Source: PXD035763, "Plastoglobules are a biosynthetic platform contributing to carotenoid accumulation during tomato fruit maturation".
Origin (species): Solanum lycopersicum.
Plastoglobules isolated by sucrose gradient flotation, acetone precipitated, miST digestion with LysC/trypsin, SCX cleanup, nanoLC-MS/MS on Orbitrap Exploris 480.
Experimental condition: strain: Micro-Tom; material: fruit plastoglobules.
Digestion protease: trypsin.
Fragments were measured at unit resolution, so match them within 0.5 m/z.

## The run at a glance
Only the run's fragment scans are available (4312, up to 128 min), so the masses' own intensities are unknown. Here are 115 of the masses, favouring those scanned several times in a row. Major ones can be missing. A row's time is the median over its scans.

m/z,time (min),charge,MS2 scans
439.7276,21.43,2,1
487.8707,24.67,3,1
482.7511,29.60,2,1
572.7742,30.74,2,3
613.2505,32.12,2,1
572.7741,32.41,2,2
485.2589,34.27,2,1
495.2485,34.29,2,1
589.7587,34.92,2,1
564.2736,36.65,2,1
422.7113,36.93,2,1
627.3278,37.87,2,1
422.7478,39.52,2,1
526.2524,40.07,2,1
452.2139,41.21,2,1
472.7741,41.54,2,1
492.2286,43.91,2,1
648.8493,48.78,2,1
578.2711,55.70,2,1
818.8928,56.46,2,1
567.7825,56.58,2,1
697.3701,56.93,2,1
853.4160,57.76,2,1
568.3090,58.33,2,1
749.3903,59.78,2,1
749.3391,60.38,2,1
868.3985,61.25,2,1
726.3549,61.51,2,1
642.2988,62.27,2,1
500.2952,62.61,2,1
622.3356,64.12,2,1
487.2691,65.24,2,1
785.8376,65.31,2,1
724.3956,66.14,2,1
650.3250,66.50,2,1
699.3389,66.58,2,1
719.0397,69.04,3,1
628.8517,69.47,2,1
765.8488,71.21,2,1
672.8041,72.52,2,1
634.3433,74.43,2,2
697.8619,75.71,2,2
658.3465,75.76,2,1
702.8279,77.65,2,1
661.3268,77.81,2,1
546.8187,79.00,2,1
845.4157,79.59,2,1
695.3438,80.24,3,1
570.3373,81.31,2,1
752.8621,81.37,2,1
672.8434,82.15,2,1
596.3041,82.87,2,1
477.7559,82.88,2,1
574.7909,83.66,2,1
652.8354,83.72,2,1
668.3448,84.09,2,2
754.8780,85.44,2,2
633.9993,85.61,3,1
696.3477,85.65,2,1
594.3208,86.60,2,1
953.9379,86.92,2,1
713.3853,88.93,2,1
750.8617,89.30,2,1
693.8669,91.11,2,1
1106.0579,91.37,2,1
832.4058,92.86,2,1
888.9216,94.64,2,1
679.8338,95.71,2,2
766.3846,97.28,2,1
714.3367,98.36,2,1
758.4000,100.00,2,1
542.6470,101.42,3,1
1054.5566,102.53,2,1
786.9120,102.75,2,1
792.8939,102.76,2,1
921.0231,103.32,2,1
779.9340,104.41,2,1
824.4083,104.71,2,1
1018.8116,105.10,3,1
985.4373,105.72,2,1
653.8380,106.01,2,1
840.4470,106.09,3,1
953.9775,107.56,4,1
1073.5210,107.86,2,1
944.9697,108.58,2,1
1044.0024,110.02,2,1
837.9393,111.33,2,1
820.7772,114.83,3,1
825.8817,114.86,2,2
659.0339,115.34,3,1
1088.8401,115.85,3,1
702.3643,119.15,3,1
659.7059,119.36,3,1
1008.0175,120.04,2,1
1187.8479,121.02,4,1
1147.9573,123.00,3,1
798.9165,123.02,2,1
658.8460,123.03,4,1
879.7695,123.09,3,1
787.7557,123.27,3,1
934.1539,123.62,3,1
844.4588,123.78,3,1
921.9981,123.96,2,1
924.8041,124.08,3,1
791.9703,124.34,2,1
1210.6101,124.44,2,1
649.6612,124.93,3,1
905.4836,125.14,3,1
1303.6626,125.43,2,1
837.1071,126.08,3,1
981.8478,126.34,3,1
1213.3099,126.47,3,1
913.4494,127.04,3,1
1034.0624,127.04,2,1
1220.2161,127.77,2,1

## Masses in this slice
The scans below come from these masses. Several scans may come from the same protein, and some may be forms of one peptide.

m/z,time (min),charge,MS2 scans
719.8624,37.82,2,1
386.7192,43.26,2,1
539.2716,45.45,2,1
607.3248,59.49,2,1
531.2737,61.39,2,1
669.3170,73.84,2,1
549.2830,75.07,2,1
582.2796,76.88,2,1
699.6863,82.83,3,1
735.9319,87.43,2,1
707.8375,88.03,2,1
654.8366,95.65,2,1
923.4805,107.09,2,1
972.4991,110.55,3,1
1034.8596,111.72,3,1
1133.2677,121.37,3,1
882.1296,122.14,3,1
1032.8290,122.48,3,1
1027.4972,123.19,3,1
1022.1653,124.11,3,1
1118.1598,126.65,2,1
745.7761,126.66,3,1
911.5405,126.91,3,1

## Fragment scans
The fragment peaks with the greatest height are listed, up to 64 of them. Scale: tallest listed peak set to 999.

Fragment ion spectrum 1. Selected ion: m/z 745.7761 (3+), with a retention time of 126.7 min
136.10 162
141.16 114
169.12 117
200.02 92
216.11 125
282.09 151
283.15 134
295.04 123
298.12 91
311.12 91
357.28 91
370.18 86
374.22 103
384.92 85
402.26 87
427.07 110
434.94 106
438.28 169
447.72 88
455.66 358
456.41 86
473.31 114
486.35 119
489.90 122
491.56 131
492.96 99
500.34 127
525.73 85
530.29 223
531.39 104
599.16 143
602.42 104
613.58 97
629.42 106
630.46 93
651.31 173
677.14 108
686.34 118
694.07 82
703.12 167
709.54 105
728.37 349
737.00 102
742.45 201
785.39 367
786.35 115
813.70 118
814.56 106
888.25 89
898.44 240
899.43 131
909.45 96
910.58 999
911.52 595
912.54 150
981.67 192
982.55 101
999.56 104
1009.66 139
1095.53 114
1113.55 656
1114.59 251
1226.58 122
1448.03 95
Candidate sequences:
1. IPAGFLEGITNIVPALVGVNIK | 95%
Protein: Isocitrate lyase (LOC101247324, A0A3Q7GND4)
Identified fragments: b3 at 282.09; y3 at 374.22; y9 2+ at 455.66; y4 at 473.31; b5 at 486.35; y5 at 530.29; y5 isotope at 531.39; y6 at 629.42; b7 at 728.37; y7 at 742.45; b8 at 785.39; b8 isotope at 786.35; b9 at 898.44; b9 isotope at 899.43; y9 at 910.58; y9 isotope at 911.52; b10 at 999.56; y10 at 1009.66; b11-H2O at 1095.53; b11 at 1113.55; b11 isotope at 1114.59; b12 at 1226.58

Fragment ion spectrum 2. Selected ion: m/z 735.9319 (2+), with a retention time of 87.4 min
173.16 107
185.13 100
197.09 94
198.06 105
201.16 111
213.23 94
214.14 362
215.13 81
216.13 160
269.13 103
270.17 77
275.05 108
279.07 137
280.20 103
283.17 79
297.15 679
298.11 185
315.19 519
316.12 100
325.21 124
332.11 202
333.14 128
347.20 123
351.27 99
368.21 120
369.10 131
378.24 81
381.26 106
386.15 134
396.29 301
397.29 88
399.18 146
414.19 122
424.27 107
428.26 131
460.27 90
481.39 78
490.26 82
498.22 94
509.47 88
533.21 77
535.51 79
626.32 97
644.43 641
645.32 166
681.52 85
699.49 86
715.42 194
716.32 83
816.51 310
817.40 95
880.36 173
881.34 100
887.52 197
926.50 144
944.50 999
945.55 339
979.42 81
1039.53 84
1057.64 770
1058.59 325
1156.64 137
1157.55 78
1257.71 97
Candidate sequences:
1. VNTVLGATAPSLTVK | 99%
Protein: Dolichyl-diphosphooligosaccharide--protein glycosyltransferase subunit 2 (LOC101265028, A0A3Q7GHL8)
Identified fragments: b2-NH3 at 197.09; b2 at 214.14; b3-H2O at 297.15; b3 at 315.19; y3 at 347.20; b4-H2O at 396.29; b4 at 414.19; y4 at 460.27; y6 at 644.43; y6 isotope at 645.32; y7 at 715.42; y7 isotope at 716.32; y8 at 816.51; y8 isotope at 817.40; y9 at 887.52; y10-H2O at 926.50; y10 at 944.50; y10 isotope at 945.55; y11 at 1057.64; y11 isotope at 1058.59; y12 at 1156.64; y12 isotope at 1157.55; y13 at 1257.71

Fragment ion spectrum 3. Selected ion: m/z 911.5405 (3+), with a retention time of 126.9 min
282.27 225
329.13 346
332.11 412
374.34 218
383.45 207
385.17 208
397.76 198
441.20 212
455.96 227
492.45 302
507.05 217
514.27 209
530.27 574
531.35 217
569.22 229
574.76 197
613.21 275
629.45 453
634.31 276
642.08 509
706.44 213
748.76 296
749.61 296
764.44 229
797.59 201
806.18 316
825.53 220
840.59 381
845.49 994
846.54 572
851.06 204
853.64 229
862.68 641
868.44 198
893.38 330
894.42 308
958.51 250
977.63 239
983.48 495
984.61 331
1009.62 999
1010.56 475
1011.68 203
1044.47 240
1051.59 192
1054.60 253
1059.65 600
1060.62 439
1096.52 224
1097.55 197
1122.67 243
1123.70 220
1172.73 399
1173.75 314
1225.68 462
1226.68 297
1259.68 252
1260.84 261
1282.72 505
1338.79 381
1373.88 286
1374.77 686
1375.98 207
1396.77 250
Compared with scan 1, the neutral mass is about 497.29 Da heavier. Shared peaks include that scan's y3, y5, y6, y9 2+ and y10. Moved by the same mass: scan 1's b5 to 983.48 (b9 here), b7 to 1225.68 (b11 here), b8 to 1282.72 (b12 here).
Candidate sequences:
1. LDIRIPAGFLEGITNIVPALVGVNIK | 90%
Protein: Isocitrate lyase (LOC101247324, A0A3Q7GND4)
Identified fragments: y3 at 374.34; y9 2+ at 455.96; b9 2+ at 492.45; y5 at 530.27; y5 isotope at 531.35; y6 at 629.45; b12 2+ at 642.08; b15 2+ at 806.18; b16-H2O 2+ at 853.64; b16 2+ at 862.68; y19 2+ at 977.63; b9 at 983.48; b9 isotope at 984.61; y10 at 1009.62; y10 isotope at 1010.56; b10 at 1096.52; b10 isotope at 1097.55; y11 at 1122.67; b11 at 1225.68; b11 isotope at 1226.68; b12 at 1282.72

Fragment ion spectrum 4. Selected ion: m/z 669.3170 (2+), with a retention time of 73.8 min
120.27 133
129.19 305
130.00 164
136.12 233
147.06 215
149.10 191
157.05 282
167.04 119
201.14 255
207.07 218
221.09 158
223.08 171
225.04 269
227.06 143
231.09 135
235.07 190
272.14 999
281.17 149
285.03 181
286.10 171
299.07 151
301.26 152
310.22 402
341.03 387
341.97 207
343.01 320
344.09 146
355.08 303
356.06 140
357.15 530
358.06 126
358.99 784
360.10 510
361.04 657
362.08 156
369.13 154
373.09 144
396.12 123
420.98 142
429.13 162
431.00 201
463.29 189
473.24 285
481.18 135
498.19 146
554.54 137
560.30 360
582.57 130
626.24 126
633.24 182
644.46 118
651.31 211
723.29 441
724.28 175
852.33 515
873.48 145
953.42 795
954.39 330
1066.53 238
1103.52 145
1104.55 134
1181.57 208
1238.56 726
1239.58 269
Candidate sequences:
1. VGDLTEYSYYK | 99%
Protein: GRAM domain-containing protein (LOC101253700, A0A3Q7H727)
Identified fragments: a2 at 129.19; immonium Y at 136.12; y1 at 147.06; b2 at 157.05; b3 at 272.14; y2 at 310.22; y3 at 473.24; y4 at 560.30; y5 at 723.29; y5 isotope at 724.28; y6 at 852.33; y7 at 953.42; y7 isotope at 954.39; y8 at 1066.53; y9 at 1181.57; y10 at 1238.56; y10 isotope at 1239.58

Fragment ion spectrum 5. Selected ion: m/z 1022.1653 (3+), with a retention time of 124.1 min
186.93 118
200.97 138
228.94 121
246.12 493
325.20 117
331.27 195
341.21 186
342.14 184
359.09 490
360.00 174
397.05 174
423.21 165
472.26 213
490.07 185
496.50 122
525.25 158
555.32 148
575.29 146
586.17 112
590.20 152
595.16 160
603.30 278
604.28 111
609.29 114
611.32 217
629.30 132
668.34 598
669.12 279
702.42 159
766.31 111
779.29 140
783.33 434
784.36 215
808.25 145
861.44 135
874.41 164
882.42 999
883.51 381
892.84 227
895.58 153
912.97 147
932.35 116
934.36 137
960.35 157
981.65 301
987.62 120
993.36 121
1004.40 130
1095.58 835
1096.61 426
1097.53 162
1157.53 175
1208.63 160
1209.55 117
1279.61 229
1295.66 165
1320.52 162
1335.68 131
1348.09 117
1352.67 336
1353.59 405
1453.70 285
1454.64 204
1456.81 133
Candidate sequences:
1. MNLMIVGDGMYATTITGSLNVVDGSTTFR | 99%
Protein: Pectinesterase 1 (PME1.9, P14280)
Identified fragments: b2 at 246.12; a3 at 331.27; b3-H2O at 341.21; b3 at 359.09; b3 isotope at 360.00; y3 at 423.21; b4-H2O at 472.26; b4 at 490.07; a5 at 575.29; b5-NH3 at 586.17; b5 at 603.30; b5 isotope at 604.28; y5 at 611.32; y6 at 668.34; b6 at 702.42; y7-NH3 at 766.31; y7 at 783.33; y7 isotope at 784.36; b8 at 874.41; y8 at 882.42; y8 isotope at 883.51; y9 at 981.65; y10 at 1095.58; y10 isotope at 1096.61; y11 at 1208.63; y11 isotope at 1209.55; y12 at 1295.66; y13-NH3 at 1335.68; y13 at 1352.67; y26 2+ at 1353.59; y14 at 1453.70; y14 isotope at 1454.64

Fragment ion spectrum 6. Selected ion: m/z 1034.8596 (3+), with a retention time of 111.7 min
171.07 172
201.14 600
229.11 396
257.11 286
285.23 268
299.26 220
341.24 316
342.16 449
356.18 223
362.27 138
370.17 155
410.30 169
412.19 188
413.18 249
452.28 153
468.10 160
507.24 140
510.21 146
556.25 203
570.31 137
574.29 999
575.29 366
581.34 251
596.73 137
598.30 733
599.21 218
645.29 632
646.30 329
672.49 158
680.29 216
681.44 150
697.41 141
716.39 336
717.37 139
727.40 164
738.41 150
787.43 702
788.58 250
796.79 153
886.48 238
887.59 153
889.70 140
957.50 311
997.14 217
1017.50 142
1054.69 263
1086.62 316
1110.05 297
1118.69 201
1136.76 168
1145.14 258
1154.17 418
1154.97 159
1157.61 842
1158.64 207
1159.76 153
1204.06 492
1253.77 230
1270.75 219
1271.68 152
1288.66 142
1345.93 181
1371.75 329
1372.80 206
Candidate sequences:
1. DIIANAVVAQDGTGDYQTLAEAVAAAPDKSK | 99%
Protein: Pectinesterase 1 (PME1.9, P14280)
Identified fragments: a2 at 201.14; b2 at 229.11; b3 at 342.16; y3 at 362.27; b4 at 413.18; b5-NH3 at 510.21; y5-H2O at 556.25; a6 at 570.31; y5 at 574.29; y5 isotope at 575.29; b6-NH3 at 581.34; b6 at 598.30; b6 isotope at 599.21; y6 at 645.29; y6 isotope at 646.30; b7-NH3 at 680.29; b7 at 697.41; y7 at 716.39; y7 isotope at 717.37; y8 at 787.43; y8 isotope at 788.58; y9 at 886.48; y9 isotope at 887.59; y17 2+ at 889.70; y10 at 957.50; y20 2+ at 997.14; y21 2+ at 1054.69; y11 at 1086.62; y22 2+ at 1118.69; y23-H2O 2+ at 1145.14; y23 2+ at 1154.17; y12 at 1157.61; y24 2+ at 1204.06; y13 at 1270.75; y13 isotope at 1271.68; y26 2+ at 1288.66; y27 2+ at 1345.93; y14 at 1371.75; y14 isotope at 1372.80

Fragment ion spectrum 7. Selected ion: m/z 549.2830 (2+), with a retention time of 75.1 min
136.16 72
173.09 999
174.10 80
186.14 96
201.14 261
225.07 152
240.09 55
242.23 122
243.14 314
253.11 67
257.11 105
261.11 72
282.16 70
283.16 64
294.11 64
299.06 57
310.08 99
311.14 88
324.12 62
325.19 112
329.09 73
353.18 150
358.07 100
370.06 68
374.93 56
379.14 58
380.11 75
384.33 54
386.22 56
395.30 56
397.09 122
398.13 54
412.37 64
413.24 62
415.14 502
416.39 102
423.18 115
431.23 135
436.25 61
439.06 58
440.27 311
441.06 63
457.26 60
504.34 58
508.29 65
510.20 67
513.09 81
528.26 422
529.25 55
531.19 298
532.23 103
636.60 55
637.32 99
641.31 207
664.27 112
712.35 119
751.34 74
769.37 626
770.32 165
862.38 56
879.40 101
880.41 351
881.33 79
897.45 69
Candidate sequences:
1. SLQGALLGDHS | 99%
Protein: GRAM domain-containing protein (LOC101253700, A0A3Q7H727)
Identified fragments: a2 at 173.09; b2 at 201.14; y2-H2O at 225.07; y2 at 243.14; b3 at 329.09; y3 at 358.07; b4 at 386.22; y4-H2O at 397.09; y4 at 415.14; y9-H2O 2+ or b5-NH3 at 440.27; b5 at 457.26; y5-H2O at 510.20; y5 at 528.26; y5 isotope at 529.25; y6 at 641.31; y7 at 712.35; y8-H2O at 751.34; y8 at 769.37; y8 isotope at 770.32; y9-H2O at 879.40; y9-NH3 at 880.41; y9-NH3 isotope at 881.33; y9 at 897.45

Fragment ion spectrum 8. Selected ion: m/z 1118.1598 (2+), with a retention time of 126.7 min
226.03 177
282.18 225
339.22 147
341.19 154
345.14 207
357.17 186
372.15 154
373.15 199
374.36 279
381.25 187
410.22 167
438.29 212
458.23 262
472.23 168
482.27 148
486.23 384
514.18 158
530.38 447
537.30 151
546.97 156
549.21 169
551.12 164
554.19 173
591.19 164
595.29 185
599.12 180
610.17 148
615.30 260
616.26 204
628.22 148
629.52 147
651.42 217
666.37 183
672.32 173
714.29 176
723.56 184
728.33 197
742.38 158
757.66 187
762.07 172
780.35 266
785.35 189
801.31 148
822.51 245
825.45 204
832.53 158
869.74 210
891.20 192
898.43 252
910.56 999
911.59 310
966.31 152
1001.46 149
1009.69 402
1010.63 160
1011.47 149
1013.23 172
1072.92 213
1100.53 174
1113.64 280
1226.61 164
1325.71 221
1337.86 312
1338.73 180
Same neutral mass as scan 1, in a different charge state and at about the same time. Recurring here: scan 1's b11, b12, y3, y5, y6, y7, y9 and y10.
Candidate sequences:
1. IPAGFLEGITNIVPALVGVNIK | 99%
Protein: Isocitrate lyase (LOC101247324, A0A3Q7GND4)
Identified fragments: b3 at 282.18; b4 at 339.22; y3-NH3 at 357.17; y3 at 374.36; a5 at 458.23; b5 at 486.23; y5 at 530.38; y6 at 629.52; b7 at 728.33; y7 at 742.38; b8 at 785.35; b9 at 898.43; y9 at 910.56; y9 isotope at 911.59; y10 at 1009.69; y10 isotope at 1010.63; y20 2+ at 1013.23; b11 at 1113.64; b12 at 1226.61; b13 at 1325.71; y13 at 1337.86; y13 isotope at 1338.73

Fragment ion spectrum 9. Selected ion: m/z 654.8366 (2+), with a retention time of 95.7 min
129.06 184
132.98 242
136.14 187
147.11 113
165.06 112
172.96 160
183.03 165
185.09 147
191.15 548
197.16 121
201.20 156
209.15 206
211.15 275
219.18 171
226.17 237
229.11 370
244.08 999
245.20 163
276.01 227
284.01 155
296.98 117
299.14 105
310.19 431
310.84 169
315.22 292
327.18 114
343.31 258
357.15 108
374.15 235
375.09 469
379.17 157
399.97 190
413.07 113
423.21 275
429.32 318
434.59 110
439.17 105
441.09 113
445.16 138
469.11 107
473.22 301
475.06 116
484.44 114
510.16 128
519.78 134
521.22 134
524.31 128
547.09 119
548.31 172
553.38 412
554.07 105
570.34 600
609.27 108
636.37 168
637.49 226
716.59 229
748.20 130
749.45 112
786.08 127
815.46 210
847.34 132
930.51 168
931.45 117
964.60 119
Candidate sequences:
1. AFC[Carbamidomethyl]DVYPLVPK | 99%
Protein: Isocitrate lyase (LOC101247324, A0A3Q7GND4)
Identified fragments: y1-H2O at 129.06; immonium Y at 136.14; y1 at 147.11; a2 at 191.15; b2-H2O at 201.20; b2 at 219.18; y2-H2O at 226.17; y2 at 244.08; y3 at 343.31; b3 at 379.17; y5 at 553.38; y6 at 716.59; y7 at 815.46; y8 at 930.51; y8 isotope at 931.45

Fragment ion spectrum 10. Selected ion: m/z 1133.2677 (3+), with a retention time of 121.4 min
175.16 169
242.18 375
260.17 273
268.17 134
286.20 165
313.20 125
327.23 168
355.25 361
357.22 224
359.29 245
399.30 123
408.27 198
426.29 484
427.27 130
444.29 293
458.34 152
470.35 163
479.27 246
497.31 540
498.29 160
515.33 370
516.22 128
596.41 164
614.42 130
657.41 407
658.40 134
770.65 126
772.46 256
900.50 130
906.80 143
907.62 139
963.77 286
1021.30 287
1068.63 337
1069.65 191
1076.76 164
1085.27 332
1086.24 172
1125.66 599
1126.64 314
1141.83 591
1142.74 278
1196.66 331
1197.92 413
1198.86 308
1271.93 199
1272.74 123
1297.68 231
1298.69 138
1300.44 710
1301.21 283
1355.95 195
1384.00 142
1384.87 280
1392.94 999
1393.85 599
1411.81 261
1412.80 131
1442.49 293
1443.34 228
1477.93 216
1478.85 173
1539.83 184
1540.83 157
Candidate sequences:
1. SATLAAVGQGFILQDIC[Carbamidomethyl]IQNTAGPAKDQAVALR | 99%
Protein: Pectinesterase 1 (PME1.9, P14280)
Identified fragments: y1 at 175.16; b3-H2O at 242.18; b3 at 260.17; b4-H2O at 355.25; y3 at 359.29; b5-H2O at 426.29; b5-H2O isotope at 427.27; b5 at 444.29; y4 at 458.34; b6-H2O at 497.31; b6-H2O isotope at 498.29; b6 at 515.33; b6 isotope at 516.22; b7-H2O at 596.41; b7 at 614.42; y6 at 657.41; y6 isotope at 658.40; y15 2+ at 770.65; y7 at 772.46; y8 at 900.50; y17 2+ at 906.80; y18 2+ at 963.77; y19 2+ at 1021.30; y10 at 1068.63; y10 isotope at 1069.65; y20 2+ at 1085.27; y11 at 1125.66; y11 isotope at 1126.64; y21 2+ at 1141.83; y12 at 1196.66; y22 2+ at 1197.92; y23 2+ at 1271.93; y13 at 1297.68; y13 isotope at 1298.69; y24 2+ at 1300.44; y26 2+ at 1392.94; y14 at 1411.81; y14 isotope at 1412.80; y27 2+ at 1442.49; y28 2+ at 1477.93; y15 at 1539.83; y15 isotope at 1540.83

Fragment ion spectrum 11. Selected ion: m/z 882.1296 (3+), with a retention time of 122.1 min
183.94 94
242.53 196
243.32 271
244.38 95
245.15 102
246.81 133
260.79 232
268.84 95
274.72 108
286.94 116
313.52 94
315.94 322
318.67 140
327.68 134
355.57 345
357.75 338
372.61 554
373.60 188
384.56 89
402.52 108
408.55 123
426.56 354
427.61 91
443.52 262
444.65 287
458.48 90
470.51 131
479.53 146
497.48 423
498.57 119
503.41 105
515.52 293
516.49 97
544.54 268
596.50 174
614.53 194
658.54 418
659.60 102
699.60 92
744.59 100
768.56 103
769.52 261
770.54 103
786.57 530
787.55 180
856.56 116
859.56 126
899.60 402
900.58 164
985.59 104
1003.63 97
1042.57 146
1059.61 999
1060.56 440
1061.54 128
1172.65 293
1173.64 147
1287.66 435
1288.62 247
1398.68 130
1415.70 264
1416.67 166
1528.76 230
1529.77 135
Against scan 10, the neutral mass is about 753.41 Da lighter. Shared peaks include scan 10's b6 and b7. Moved by the same mass: scan 10's y11 to 372.61 (y4 here), y12 to 443.52 (y5 here), y13 to 544.54 (y6 here), y14 to 658.54 (y7 here), y15 to 786.57 (y8 here).
Candidate sequences:
1. SATLAAVGQGFILQDIC[Carbamidomethyl]IQNTAGPAK | 99%
Protein: Pectinesterase 1 (PME1.9, P14280)
Identified fragments: y4 at 372.61; y4 isotope at 373.60; y5 at 443.52; b6-H2O at 497.48; b6-H2O isotope at 498.57; b6 at 515.52; b6 isotope at 516.49; y6 at 544.54; b7-H2O at 596.50; b7 at 614.53; y7 at 658.54; y7 isotope at 659.60; y13-H2O 2+ at 699.60; y8-H2O at 768.56; y8-NH3 at 769.52; y8-NH3 isotope at 770.54; y8 at 786.57; y8 isotope at 787.55; b10 at 856.56; y9 at 899.60; y9 isotope at 900.58; b11 at 1003.63; y10 at 1059.61; y10 isotope at 1060.56; y11 at 1172.65; y11 isotope at 1173.64; y12 at 1287.66; y12 isotope at 1288.62; y13 at 1415.70; y13 isotope at 1416.67; y14 at 1528.76; y14 isotope at 1529.77

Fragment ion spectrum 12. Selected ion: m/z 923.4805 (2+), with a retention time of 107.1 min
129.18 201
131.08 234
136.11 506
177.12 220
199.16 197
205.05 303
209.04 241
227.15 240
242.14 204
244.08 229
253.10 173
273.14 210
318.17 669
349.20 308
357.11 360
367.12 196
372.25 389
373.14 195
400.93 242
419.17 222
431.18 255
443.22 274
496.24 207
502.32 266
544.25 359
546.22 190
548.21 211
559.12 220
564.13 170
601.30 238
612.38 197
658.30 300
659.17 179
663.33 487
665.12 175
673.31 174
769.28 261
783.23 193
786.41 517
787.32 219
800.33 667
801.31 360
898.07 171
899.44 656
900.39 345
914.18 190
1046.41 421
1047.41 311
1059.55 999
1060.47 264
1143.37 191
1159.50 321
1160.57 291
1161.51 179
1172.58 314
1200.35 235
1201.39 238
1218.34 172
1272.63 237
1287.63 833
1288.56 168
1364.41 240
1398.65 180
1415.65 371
Relative to scan 11, the neutral mass is about 798.42 Da lighter. The peaks in common include that scan's y6, y7, y8, y9, y10, y11, y12 and y13. Shifted by that mass: that scan's b11 to 205.05 (b2 here).
Candidate sequences:
1. GFILQDIC[Carbamidomethyl]IQNTAGPAK | 98%
Protein: Pectinesterase 1 (PME1.9, P14280) (or a close relative)
Identified fragments: a2 at 177.12; b2 at 205.05; b3 at 318.17; y4 at 372.25; b4 at 431.18; y5 at 443.22; y6 at 544.25; y7 at 658.30; y8-NH3 or b7-H2O at 769.28; y8 at 786.41; y9 at 899.44; y9 isotope at 900.39; y10 at 1059.55; y11 at 1172.58; y12 at 1287.63; y12 isotope at 1288.56; y13-NH3 at 1398.65; y13 at 1415.65

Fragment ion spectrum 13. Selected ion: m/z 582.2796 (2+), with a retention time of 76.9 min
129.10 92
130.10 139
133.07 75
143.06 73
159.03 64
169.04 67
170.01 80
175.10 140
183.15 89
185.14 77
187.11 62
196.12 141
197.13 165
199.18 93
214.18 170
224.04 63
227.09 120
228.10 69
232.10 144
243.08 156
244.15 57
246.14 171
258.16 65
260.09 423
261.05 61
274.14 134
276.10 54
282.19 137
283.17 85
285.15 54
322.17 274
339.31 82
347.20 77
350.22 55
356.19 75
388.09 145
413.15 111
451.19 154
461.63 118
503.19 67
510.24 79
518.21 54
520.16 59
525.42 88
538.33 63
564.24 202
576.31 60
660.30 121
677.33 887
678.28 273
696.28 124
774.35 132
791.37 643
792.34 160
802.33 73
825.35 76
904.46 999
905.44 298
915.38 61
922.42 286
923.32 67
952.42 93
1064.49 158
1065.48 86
Candidate sequences:
1. VC[Carbamidomethyl]LNPEEFR | 99%
Protein: NADH-cytochrome b5 reductase (LOC101262269, A0A3Q7IM46)
Identified fragments: y1 at 175.10; a2 at 232.10; b2-NH3 at 243.08; b2 at 260.09; y2 at 322.17; y5 2+ at 339.31; b3-NH3 at 356.19; y3 at 451.19; y5-NH3 at 660.30; y5 at 677.33; y5 isotope at 678.28; b6-NH3 at 696.28; y6-NH3 at 774.35; y6 at 791.37; y6 isotope at 792.34; b7-NH3 at 825.35; y7 at 904.46; y7 isotope at 905.44; y8 at 1064.49; y8 isotope at 1065.48

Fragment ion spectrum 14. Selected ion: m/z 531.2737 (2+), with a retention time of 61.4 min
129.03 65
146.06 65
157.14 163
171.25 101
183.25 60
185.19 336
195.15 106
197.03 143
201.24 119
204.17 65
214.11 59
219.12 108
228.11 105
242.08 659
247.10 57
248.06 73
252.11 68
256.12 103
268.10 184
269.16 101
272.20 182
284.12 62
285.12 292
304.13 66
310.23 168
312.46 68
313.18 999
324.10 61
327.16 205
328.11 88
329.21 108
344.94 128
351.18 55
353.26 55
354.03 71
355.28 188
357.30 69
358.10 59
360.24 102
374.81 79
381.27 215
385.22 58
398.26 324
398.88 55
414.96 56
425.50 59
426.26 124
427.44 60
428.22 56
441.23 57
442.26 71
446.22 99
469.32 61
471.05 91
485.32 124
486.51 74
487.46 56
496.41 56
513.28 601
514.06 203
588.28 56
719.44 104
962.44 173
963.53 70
Candidate sequences:
1. VGADMSVINR | 90%
Protein: Pectinesterase 1 (PME1.9, P14280) (or a close relative)
Identified fragments: a2 at 129.03; b2 at 157.14; b3 at 228.11; y2-NH3 at 272.20; y6 2+ at 360.24; y3-NH3 at 385.22; a5 at 446.22; y5 at 588.28; y6 at 719.44; y9 at 962.44; y9 isotope at 963.53

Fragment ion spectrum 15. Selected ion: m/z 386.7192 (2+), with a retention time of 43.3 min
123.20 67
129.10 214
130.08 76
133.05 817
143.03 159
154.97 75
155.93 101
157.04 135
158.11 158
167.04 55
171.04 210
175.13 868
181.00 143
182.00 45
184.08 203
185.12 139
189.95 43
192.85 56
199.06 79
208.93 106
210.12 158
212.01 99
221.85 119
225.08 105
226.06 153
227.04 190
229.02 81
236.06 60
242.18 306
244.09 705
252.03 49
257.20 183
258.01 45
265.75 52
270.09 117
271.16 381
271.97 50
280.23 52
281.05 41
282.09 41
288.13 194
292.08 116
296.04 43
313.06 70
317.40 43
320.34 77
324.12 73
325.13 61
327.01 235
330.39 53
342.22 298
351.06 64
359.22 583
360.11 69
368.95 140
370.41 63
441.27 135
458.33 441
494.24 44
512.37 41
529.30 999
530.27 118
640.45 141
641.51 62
Relative to scan 10, the neutral mass is about 2625.36 Da lighter. Shared peaks include that scan's y1, y3 and y4.
Candidate sequences:
1. DQAVALR | 99%
Protein: Pectinesterase 1 (PME1.9, P14280) (or a close relative)
Identified fragments: y1-H2O at 157.04; y1-NH3 at 158.11; y1 at 175.13; b2-H2O at 226.06; b2-NH3 at 227.04; b2 at 244.09; y2-H2O at 270.09; y2-NH3 at 271.16; y2 at 288.13; y3-NH3 at 342.22; y3 at 359.22; y3 isotope at 360.11; y4-NH3 at 441.27; y4 at 458.33; y5-NH3 at 512.37; y5 at 529.30; y5 isotope at 530.27

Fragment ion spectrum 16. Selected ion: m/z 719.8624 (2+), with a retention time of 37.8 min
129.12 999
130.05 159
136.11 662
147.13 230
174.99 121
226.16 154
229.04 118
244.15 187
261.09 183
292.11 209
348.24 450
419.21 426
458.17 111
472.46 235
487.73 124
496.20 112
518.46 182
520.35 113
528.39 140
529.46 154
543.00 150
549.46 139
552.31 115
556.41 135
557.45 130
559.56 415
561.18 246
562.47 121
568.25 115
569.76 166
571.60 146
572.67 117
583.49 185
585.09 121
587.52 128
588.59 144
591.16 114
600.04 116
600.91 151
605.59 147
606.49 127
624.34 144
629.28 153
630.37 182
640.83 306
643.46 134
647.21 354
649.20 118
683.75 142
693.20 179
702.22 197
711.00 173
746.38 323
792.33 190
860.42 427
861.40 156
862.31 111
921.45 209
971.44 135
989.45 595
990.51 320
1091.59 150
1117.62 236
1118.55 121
Candidate sequences:
1. GTYKENVEVASNK | 99%
Protein: Pectinesterase 1 (PME1.9, P14280)
Identified fragments: y1-H2O at 129.12; immonium Y at 136.11; y1 at 147.13; y2-NH3 at 244.15; y2 at 261.09; y3 at 348.24; y4 at 419.21; y10 2+ at 559.56; b5-H2O at 561.18; y6-H2O at 629.28; y11 2+ at 640.83; y6 at 647.21; b6 at 693.20; parent-H2O 2+ at 711.00; y7 at 746.38; b7 at 792.33; y8 at 860.42; y8 isotope at 861.40; b8 at 921.45; y9-H2O at 971.44; y9 at 989.45; y9 isotope at 990.51; b10 at 1091.59; y10 at 1117.62; y10 isotope at 1118.55

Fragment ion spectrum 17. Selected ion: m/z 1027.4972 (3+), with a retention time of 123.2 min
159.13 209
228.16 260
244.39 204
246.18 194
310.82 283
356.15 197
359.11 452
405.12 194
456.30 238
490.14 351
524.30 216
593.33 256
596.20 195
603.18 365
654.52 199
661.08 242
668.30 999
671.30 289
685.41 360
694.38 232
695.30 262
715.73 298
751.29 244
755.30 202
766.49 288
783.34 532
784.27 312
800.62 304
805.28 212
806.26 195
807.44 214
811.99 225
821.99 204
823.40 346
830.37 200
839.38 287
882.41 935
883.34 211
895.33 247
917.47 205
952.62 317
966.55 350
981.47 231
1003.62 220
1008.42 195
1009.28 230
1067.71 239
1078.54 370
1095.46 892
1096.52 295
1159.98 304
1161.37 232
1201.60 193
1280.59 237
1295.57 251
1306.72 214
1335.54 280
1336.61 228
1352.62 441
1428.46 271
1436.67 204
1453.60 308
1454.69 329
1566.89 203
Against scan 5, this peptide measures about 16.00 Da heavier. Shared peaks include that scan's b5, y6, y7, y8, y9, y10, y12 and y13.
Candidate sequences:
1. MNLMIVGDGM[Oxidation]YATTITGSLNVVDGSTTFR | 99%
Protein: Pectinesterase 1 (PME1.9, P14280)
Identified fragments: b2 at 246.18; b3 at 359.11; y3-H2O at 405.12; b4 at 490.14; y4 at 524.30; y5-H2O at 593.33; b5 at 603.18; y6 at 668.30; y7 at 783.34; y7 isotope at 784.27; b15-H2O 2+ at 805.28; y8 at 882.41; y8 isotope at 883.34; y9 at 981.47; b10 at 1078.54; y10 at 1095.46; y10 isotope at 1096.52; y22 2+ at 1161.37; y12 at 1295.57; y13-NH3 at 1335.54; y13-NH3 isotope at 1336.61; y13 at 1352.62; y14-NH3 at 1436.67; b28 2+ or y14 at 1453.60; y15 at 1566.89

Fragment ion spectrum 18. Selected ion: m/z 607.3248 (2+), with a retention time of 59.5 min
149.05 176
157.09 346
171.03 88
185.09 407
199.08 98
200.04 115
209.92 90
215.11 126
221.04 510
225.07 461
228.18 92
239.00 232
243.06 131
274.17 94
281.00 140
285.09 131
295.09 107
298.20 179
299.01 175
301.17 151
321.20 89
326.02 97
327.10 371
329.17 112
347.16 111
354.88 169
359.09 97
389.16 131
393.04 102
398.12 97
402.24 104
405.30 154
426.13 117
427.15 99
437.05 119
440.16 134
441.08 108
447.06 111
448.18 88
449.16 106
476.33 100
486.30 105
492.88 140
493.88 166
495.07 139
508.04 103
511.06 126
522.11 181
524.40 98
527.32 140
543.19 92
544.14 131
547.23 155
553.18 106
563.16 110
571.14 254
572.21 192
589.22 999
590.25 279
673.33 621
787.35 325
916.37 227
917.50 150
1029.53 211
Candidate sequences:
1. AILENPNDVTK | 99%
Protein: NADH-cytochrome b5 reductase (LOC101262269, A0A3Q7IM46)
Identified fragments: a2 at 157.09; b2 at 185.09; b3 at 298.20; y3-H2O at 329.17; y3 at 347.16; y6 at 673.33; y7 at 787.35; y8 at 916.37; y8 isotope at 917.50; y9 at 1029.53

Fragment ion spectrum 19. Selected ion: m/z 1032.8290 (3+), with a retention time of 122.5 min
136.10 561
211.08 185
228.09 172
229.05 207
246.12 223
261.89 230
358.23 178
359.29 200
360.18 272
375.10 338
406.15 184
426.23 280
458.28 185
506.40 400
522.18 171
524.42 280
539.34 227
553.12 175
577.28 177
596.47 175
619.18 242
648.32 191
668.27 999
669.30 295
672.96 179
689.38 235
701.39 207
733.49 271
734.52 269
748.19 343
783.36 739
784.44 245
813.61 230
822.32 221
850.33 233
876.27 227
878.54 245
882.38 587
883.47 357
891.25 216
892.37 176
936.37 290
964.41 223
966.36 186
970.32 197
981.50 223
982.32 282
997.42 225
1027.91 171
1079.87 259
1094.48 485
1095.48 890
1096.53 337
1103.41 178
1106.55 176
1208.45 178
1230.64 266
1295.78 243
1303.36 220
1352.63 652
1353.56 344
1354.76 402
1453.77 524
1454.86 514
Against scan 17, the neutral mass is about 16.00 Da heavier. Recurring here: scan 17's y4, y6, y7, y8, y9, y10, y12 and y13. Moved by the same mass: scan 17's b4 to 506.40, b5 to 619.18, b10 to 1094.48.
Candidate sequences:
1. MNLM[Oxidation]IVGDGM[Oxidation]YATTITGSLNVVDGSTTFR | 85%
2. M[Oxidation]NLMIVGDGM[Oxidation]YATTITGSLNVVDGSTTFR | 10%
Protein: Pectinesterase 1 (PME1.9, P14280)
Identified fragments for the leading candidate: immonium Y at 136.10; b2-H2O at 228.09; b2-NH3 at 229.05; b2 at 246.12; b3 at 359.29; y3-NH3 at 406.15; b4 at 506.40; y4 at 524.42; b5 at 619.18; y12 2+ at 648.32; y6 at 668.27; y6 isotope at 669.30; b6-NH3 at 701.39; y7 at 783.36; y7 isotope at 784.44; b15-H2O 2+ at 813.61; b15 2+ at 822.32; y8 at 882.38; y8 isotope at 883.47; y9-NH3 at 964.41; y9 at 981.50; b10 at 1094.48; y10 at 1095.48; y10 isotope at 1096.53; y11 at 1208.45; y24-H2O 2+ at 1230.64; y12 at 1295.78; y13 at 1352.63; y13 isotope at 1353.56; y14 at 1453.77; y14 isotope at 1454.86

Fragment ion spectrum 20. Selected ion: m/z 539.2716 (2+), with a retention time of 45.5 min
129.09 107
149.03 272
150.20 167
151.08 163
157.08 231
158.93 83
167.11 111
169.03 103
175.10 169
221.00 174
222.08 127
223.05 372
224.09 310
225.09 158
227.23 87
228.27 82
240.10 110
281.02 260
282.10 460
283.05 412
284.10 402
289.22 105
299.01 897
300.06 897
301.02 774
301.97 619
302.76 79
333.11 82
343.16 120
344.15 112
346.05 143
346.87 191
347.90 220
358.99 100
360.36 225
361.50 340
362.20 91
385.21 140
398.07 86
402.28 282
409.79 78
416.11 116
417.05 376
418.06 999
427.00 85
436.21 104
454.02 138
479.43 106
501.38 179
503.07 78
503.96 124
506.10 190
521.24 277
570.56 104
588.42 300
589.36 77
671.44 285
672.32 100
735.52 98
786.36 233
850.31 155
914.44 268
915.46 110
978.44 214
Against scan 14, this peptide measures about 16.00 Da heavier. The peaks in common include scan 14's b2 and y5. Moved by the same mass: that scan's y6 to 735.52, y9 to 978.44.
Candidate sequences:
1. VGADM[Oxidation]SVINR | 90%
Protein: Pectinesterase 1 (PME1.9, P14280) (or a close relative)
Identified fragments: a2 at 129.09; b2 at 157.08; y1 at 175.10; y2 at 289.22; b4 at 343.16; y3-NH3 at 385.21; y3 at 402.28; y4 at 501.38; y5 at 588.42; y5 isotope at 589.36; y6 at 735.52; y7 at 850.31; y9 at 978.44

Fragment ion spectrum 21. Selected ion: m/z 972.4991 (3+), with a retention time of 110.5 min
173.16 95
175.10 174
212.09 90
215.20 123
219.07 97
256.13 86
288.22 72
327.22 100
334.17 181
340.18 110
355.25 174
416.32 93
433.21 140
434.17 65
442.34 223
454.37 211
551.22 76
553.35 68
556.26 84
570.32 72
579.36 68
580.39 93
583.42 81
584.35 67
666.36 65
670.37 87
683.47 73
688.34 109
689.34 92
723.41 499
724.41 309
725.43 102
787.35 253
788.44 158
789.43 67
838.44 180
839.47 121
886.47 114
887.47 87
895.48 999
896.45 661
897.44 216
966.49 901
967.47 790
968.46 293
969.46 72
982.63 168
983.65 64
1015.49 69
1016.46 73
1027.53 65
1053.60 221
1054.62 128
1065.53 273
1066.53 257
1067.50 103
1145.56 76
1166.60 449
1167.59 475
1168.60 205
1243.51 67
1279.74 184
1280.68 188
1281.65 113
Candidate sequences:
1. TDPNQATGTSIQFC[Carbamidomethyl]DIIASPDLKPVVK | 99%
Protein: a variant or close relative of Pectinesterase 1 (PME1.9, P14280)
Identified fragments: y3 2+ at 173.16; y3-H2O at 327.22; y4 at 442.34; y5-NH3 at 553.35; b5 at 556.26; y5 at 570.32; y6-NH3 at 666.36; y6 at 683.47; b9 at 886.47; y8 at 895.48; y8 isotope at 896.45; parent-H2O 3+ at 966.49; y9 at 982.63; y9 isotope at 983.65; y18 2+ at 1015.49; y10 at 1053.60; y10 isotope at 1054.62; y21 2+ at 1145.56; y11 at 1166.60; y12 at 1279.74

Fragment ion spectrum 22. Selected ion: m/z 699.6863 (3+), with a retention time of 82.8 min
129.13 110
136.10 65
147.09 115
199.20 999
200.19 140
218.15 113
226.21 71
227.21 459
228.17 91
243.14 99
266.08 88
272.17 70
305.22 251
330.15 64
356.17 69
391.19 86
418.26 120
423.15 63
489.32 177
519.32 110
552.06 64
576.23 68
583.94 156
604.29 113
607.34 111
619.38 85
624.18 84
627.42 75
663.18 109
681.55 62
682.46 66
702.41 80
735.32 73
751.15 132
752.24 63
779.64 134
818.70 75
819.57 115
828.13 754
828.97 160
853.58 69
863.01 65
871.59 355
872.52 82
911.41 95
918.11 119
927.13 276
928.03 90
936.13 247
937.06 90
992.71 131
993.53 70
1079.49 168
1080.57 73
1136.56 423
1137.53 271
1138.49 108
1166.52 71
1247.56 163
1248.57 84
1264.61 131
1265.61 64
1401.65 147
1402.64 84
Candidate sequences:
1. LLESPGVHQGPAC[Carbamidomethyl]FDALSAK | 99%
Protein: Isocitrate lyase (LOC101247324, A0A3Q7GND4)
Identified fragments: y1-H2O at 129.13; y1 at 147.09; a2 at 199.20; y2 at 218.15; b2 at 227.21; y3 at 305.22; b3 at 356.17; y4 at 418.26; y5 at 489.32; y6 at 604.29; y14 2+ at 751.15; y15 2+ at 779.64; y16 2+ at 828.13; y17 2+ at 871.59; y8 at 911.41; y18-H2O 2+ at 927.13; y18 2+ at 936.13; y19 2+ at 992.71; y10 at 1079.49; y10 isotope at 1080.57; y11 at 1136.56; y11 isotope at 1137.53; y12-NH3 at 1247.56; y12-NH3 isotope at 1248.57; y12 at 1264.61; y12 isotope at 1265.61; y13 at 1401.65; y13 isotope at 1402.64

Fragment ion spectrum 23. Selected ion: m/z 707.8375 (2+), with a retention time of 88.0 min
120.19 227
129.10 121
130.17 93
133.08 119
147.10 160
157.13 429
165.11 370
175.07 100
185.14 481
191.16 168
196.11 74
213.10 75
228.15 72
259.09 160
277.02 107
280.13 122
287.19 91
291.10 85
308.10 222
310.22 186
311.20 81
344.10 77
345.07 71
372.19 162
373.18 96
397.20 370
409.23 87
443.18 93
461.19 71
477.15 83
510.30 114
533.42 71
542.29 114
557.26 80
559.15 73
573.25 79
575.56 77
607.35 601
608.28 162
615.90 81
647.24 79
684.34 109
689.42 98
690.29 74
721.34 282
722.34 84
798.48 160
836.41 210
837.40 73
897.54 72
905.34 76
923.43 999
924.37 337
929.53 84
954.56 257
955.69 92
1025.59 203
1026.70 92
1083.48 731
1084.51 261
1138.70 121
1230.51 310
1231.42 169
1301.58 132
Candidate sequences:
1. LAFC[Carbamidomethyl]SDNPLSYK | 99%
Protein: GRAM domain-containing protein (LOC101253700, A0A3Q7H727)
Identified fragments: immonium F at 120.19; y1-H2O at 129.10; y1 at 147.10; a2 at 157.13; b2 at 185.14; y2 at 310.22; y3 at 397.20; y4 at 510.30; y9-H2O 2+ at 533.42; y9 2+ at 542.29; y5 at 607.35; y5 isotope at 608.28; y10 2+ at 615.90; y6 at 721.34; y6 isotope at 722.34; y7 at 836.41; y7 isotope at 837.40; b8 at 905.34; y8 at 923.43; y8 isotope at 924.37; y9 at 1083.48; y9 isotope at 1084.51; y10 at 1230.51; y10 isotope at 1231.42; y11 at 1301.58

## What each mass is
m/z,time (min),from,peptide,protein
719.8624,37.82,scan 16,GTYKENVEVASNK,PME1.9
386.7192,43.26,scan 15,DQAVALR,PME1.9 (or a close relative)
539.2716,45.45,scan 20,VGADM[Oxidation]SVINR,PME1.9 (or a close relative)
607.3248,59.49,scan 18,AILENPNDVTK,NADH-cytochrome b5 reductase (A0A3Q7IM46)
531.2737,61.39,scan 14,VGADMSVINR,PME1.9 (or a close relative)
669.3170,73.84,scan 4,VGDLTEYSYYK,GRAM domain-containing protein (A0A3Q7H727)
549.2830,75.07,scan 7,SLQGALLGDHS,GRAM domain-containing protein (A0A3Q7H727)
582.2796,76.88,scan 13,VC[Carbamidomethyl]LNPEEFR,NADH-cytochrome b5 reductase (A0A3Q7IM46)
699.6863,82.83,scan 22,LLESPGVHQGPAC[Carbamidomethyl]FDALSAK,Isocitrate lyase (A0A3Q7GND4)
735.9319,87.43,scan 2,VNTVLGATAPSLTVK,Dolichyl-diphosphooligosaccharide--protein glycosyltransferase subunit 2 (A0A3Q7GHL8)
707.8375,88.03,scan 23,LAFC[Carbamidomethyl]SDNPLSYK,GRAM domain-containing protein (A0A3Q7H727)
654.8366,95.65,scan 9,AFC[Carbamidomethyl]DVYPLVPK,Isocitrate lyase (A0A3Q7GND4)
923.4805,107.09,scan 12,GFILQDIC[Carbamidomethyl]IQNTAGPAK,PME1.9 (or a close relative)
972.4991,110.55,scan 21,TDPNQATGTSIQFC[Carbamidomethyl]DIIASPDLKPVVK,a variant or close relative of PME1.9
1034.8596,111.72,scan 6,DIIANAVVAQDGTGDYQTLAEAVAAAPDKSK,PME1.9
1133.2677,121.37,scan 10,SATLAAVGQGFILQDIC[Carbamidomethyl]IQNTAGPAKDQAVALR,PME1.9
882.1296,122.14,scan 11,SATLAAVGQGFILQDIC[Carbamidomethyl]IQNTAGPAK,PME1.9
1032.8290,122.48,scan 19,MNLM[Oxidation]IVGDGM[Oxidation]YATTITGSLNVVDGSTTFR (site uncertain),PME1.9
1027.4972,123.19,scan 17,MNLMIVGDGM[Oxidation]YATTITGSLNVVDGSTTFR,PME1.9
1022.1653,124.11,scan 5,MNLMIVGDGMYATTITGSLNVVDGSTTFR,PME1.9
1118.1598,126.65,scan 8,IPAGFLEGITNIVPALVGVNIK,Isocitrate lyase (A0A3Q7GND4)
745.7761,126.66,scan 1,IPAGFLEGITNIVPALVGVNIK,Isocitrate lyase (A0A3Q7GND4)
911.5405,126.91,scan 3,LDIRIPAGFLEGITNIVPALVGVNIK,Isocitrate lyase (A0A3Q7GND4)

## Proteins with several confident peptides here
- Scans 1, 3, 8, 9 and 22: 4 peptides of Isocitrate lyase (LOC101247324, A0A3Q7GND4). These scans cover residues 89-108, 275-285 and 449-474 of its 505 residues.
- Scans 4, 7 and 23: 3 peptides of GRAM domain-containing protein (LOC101253700, A0A3Q7H727). These scans cover residues 181-203 and 252-262 of its 262 residues.
- Scans 5, 6, 10, 11, 12, 14, 15, 16, 17, 19, 20 and 21: 9 peptides of Pectinesterase 1 (PME1.9, P14280) or of its close relatives.
- Scans 13 and 18: 2 peptides of NADH-cytochrome b5 reductase (LOC101262269, A0A3Q7IM46). These scans cover residues 37-45 and 171-181 of its 278 residues.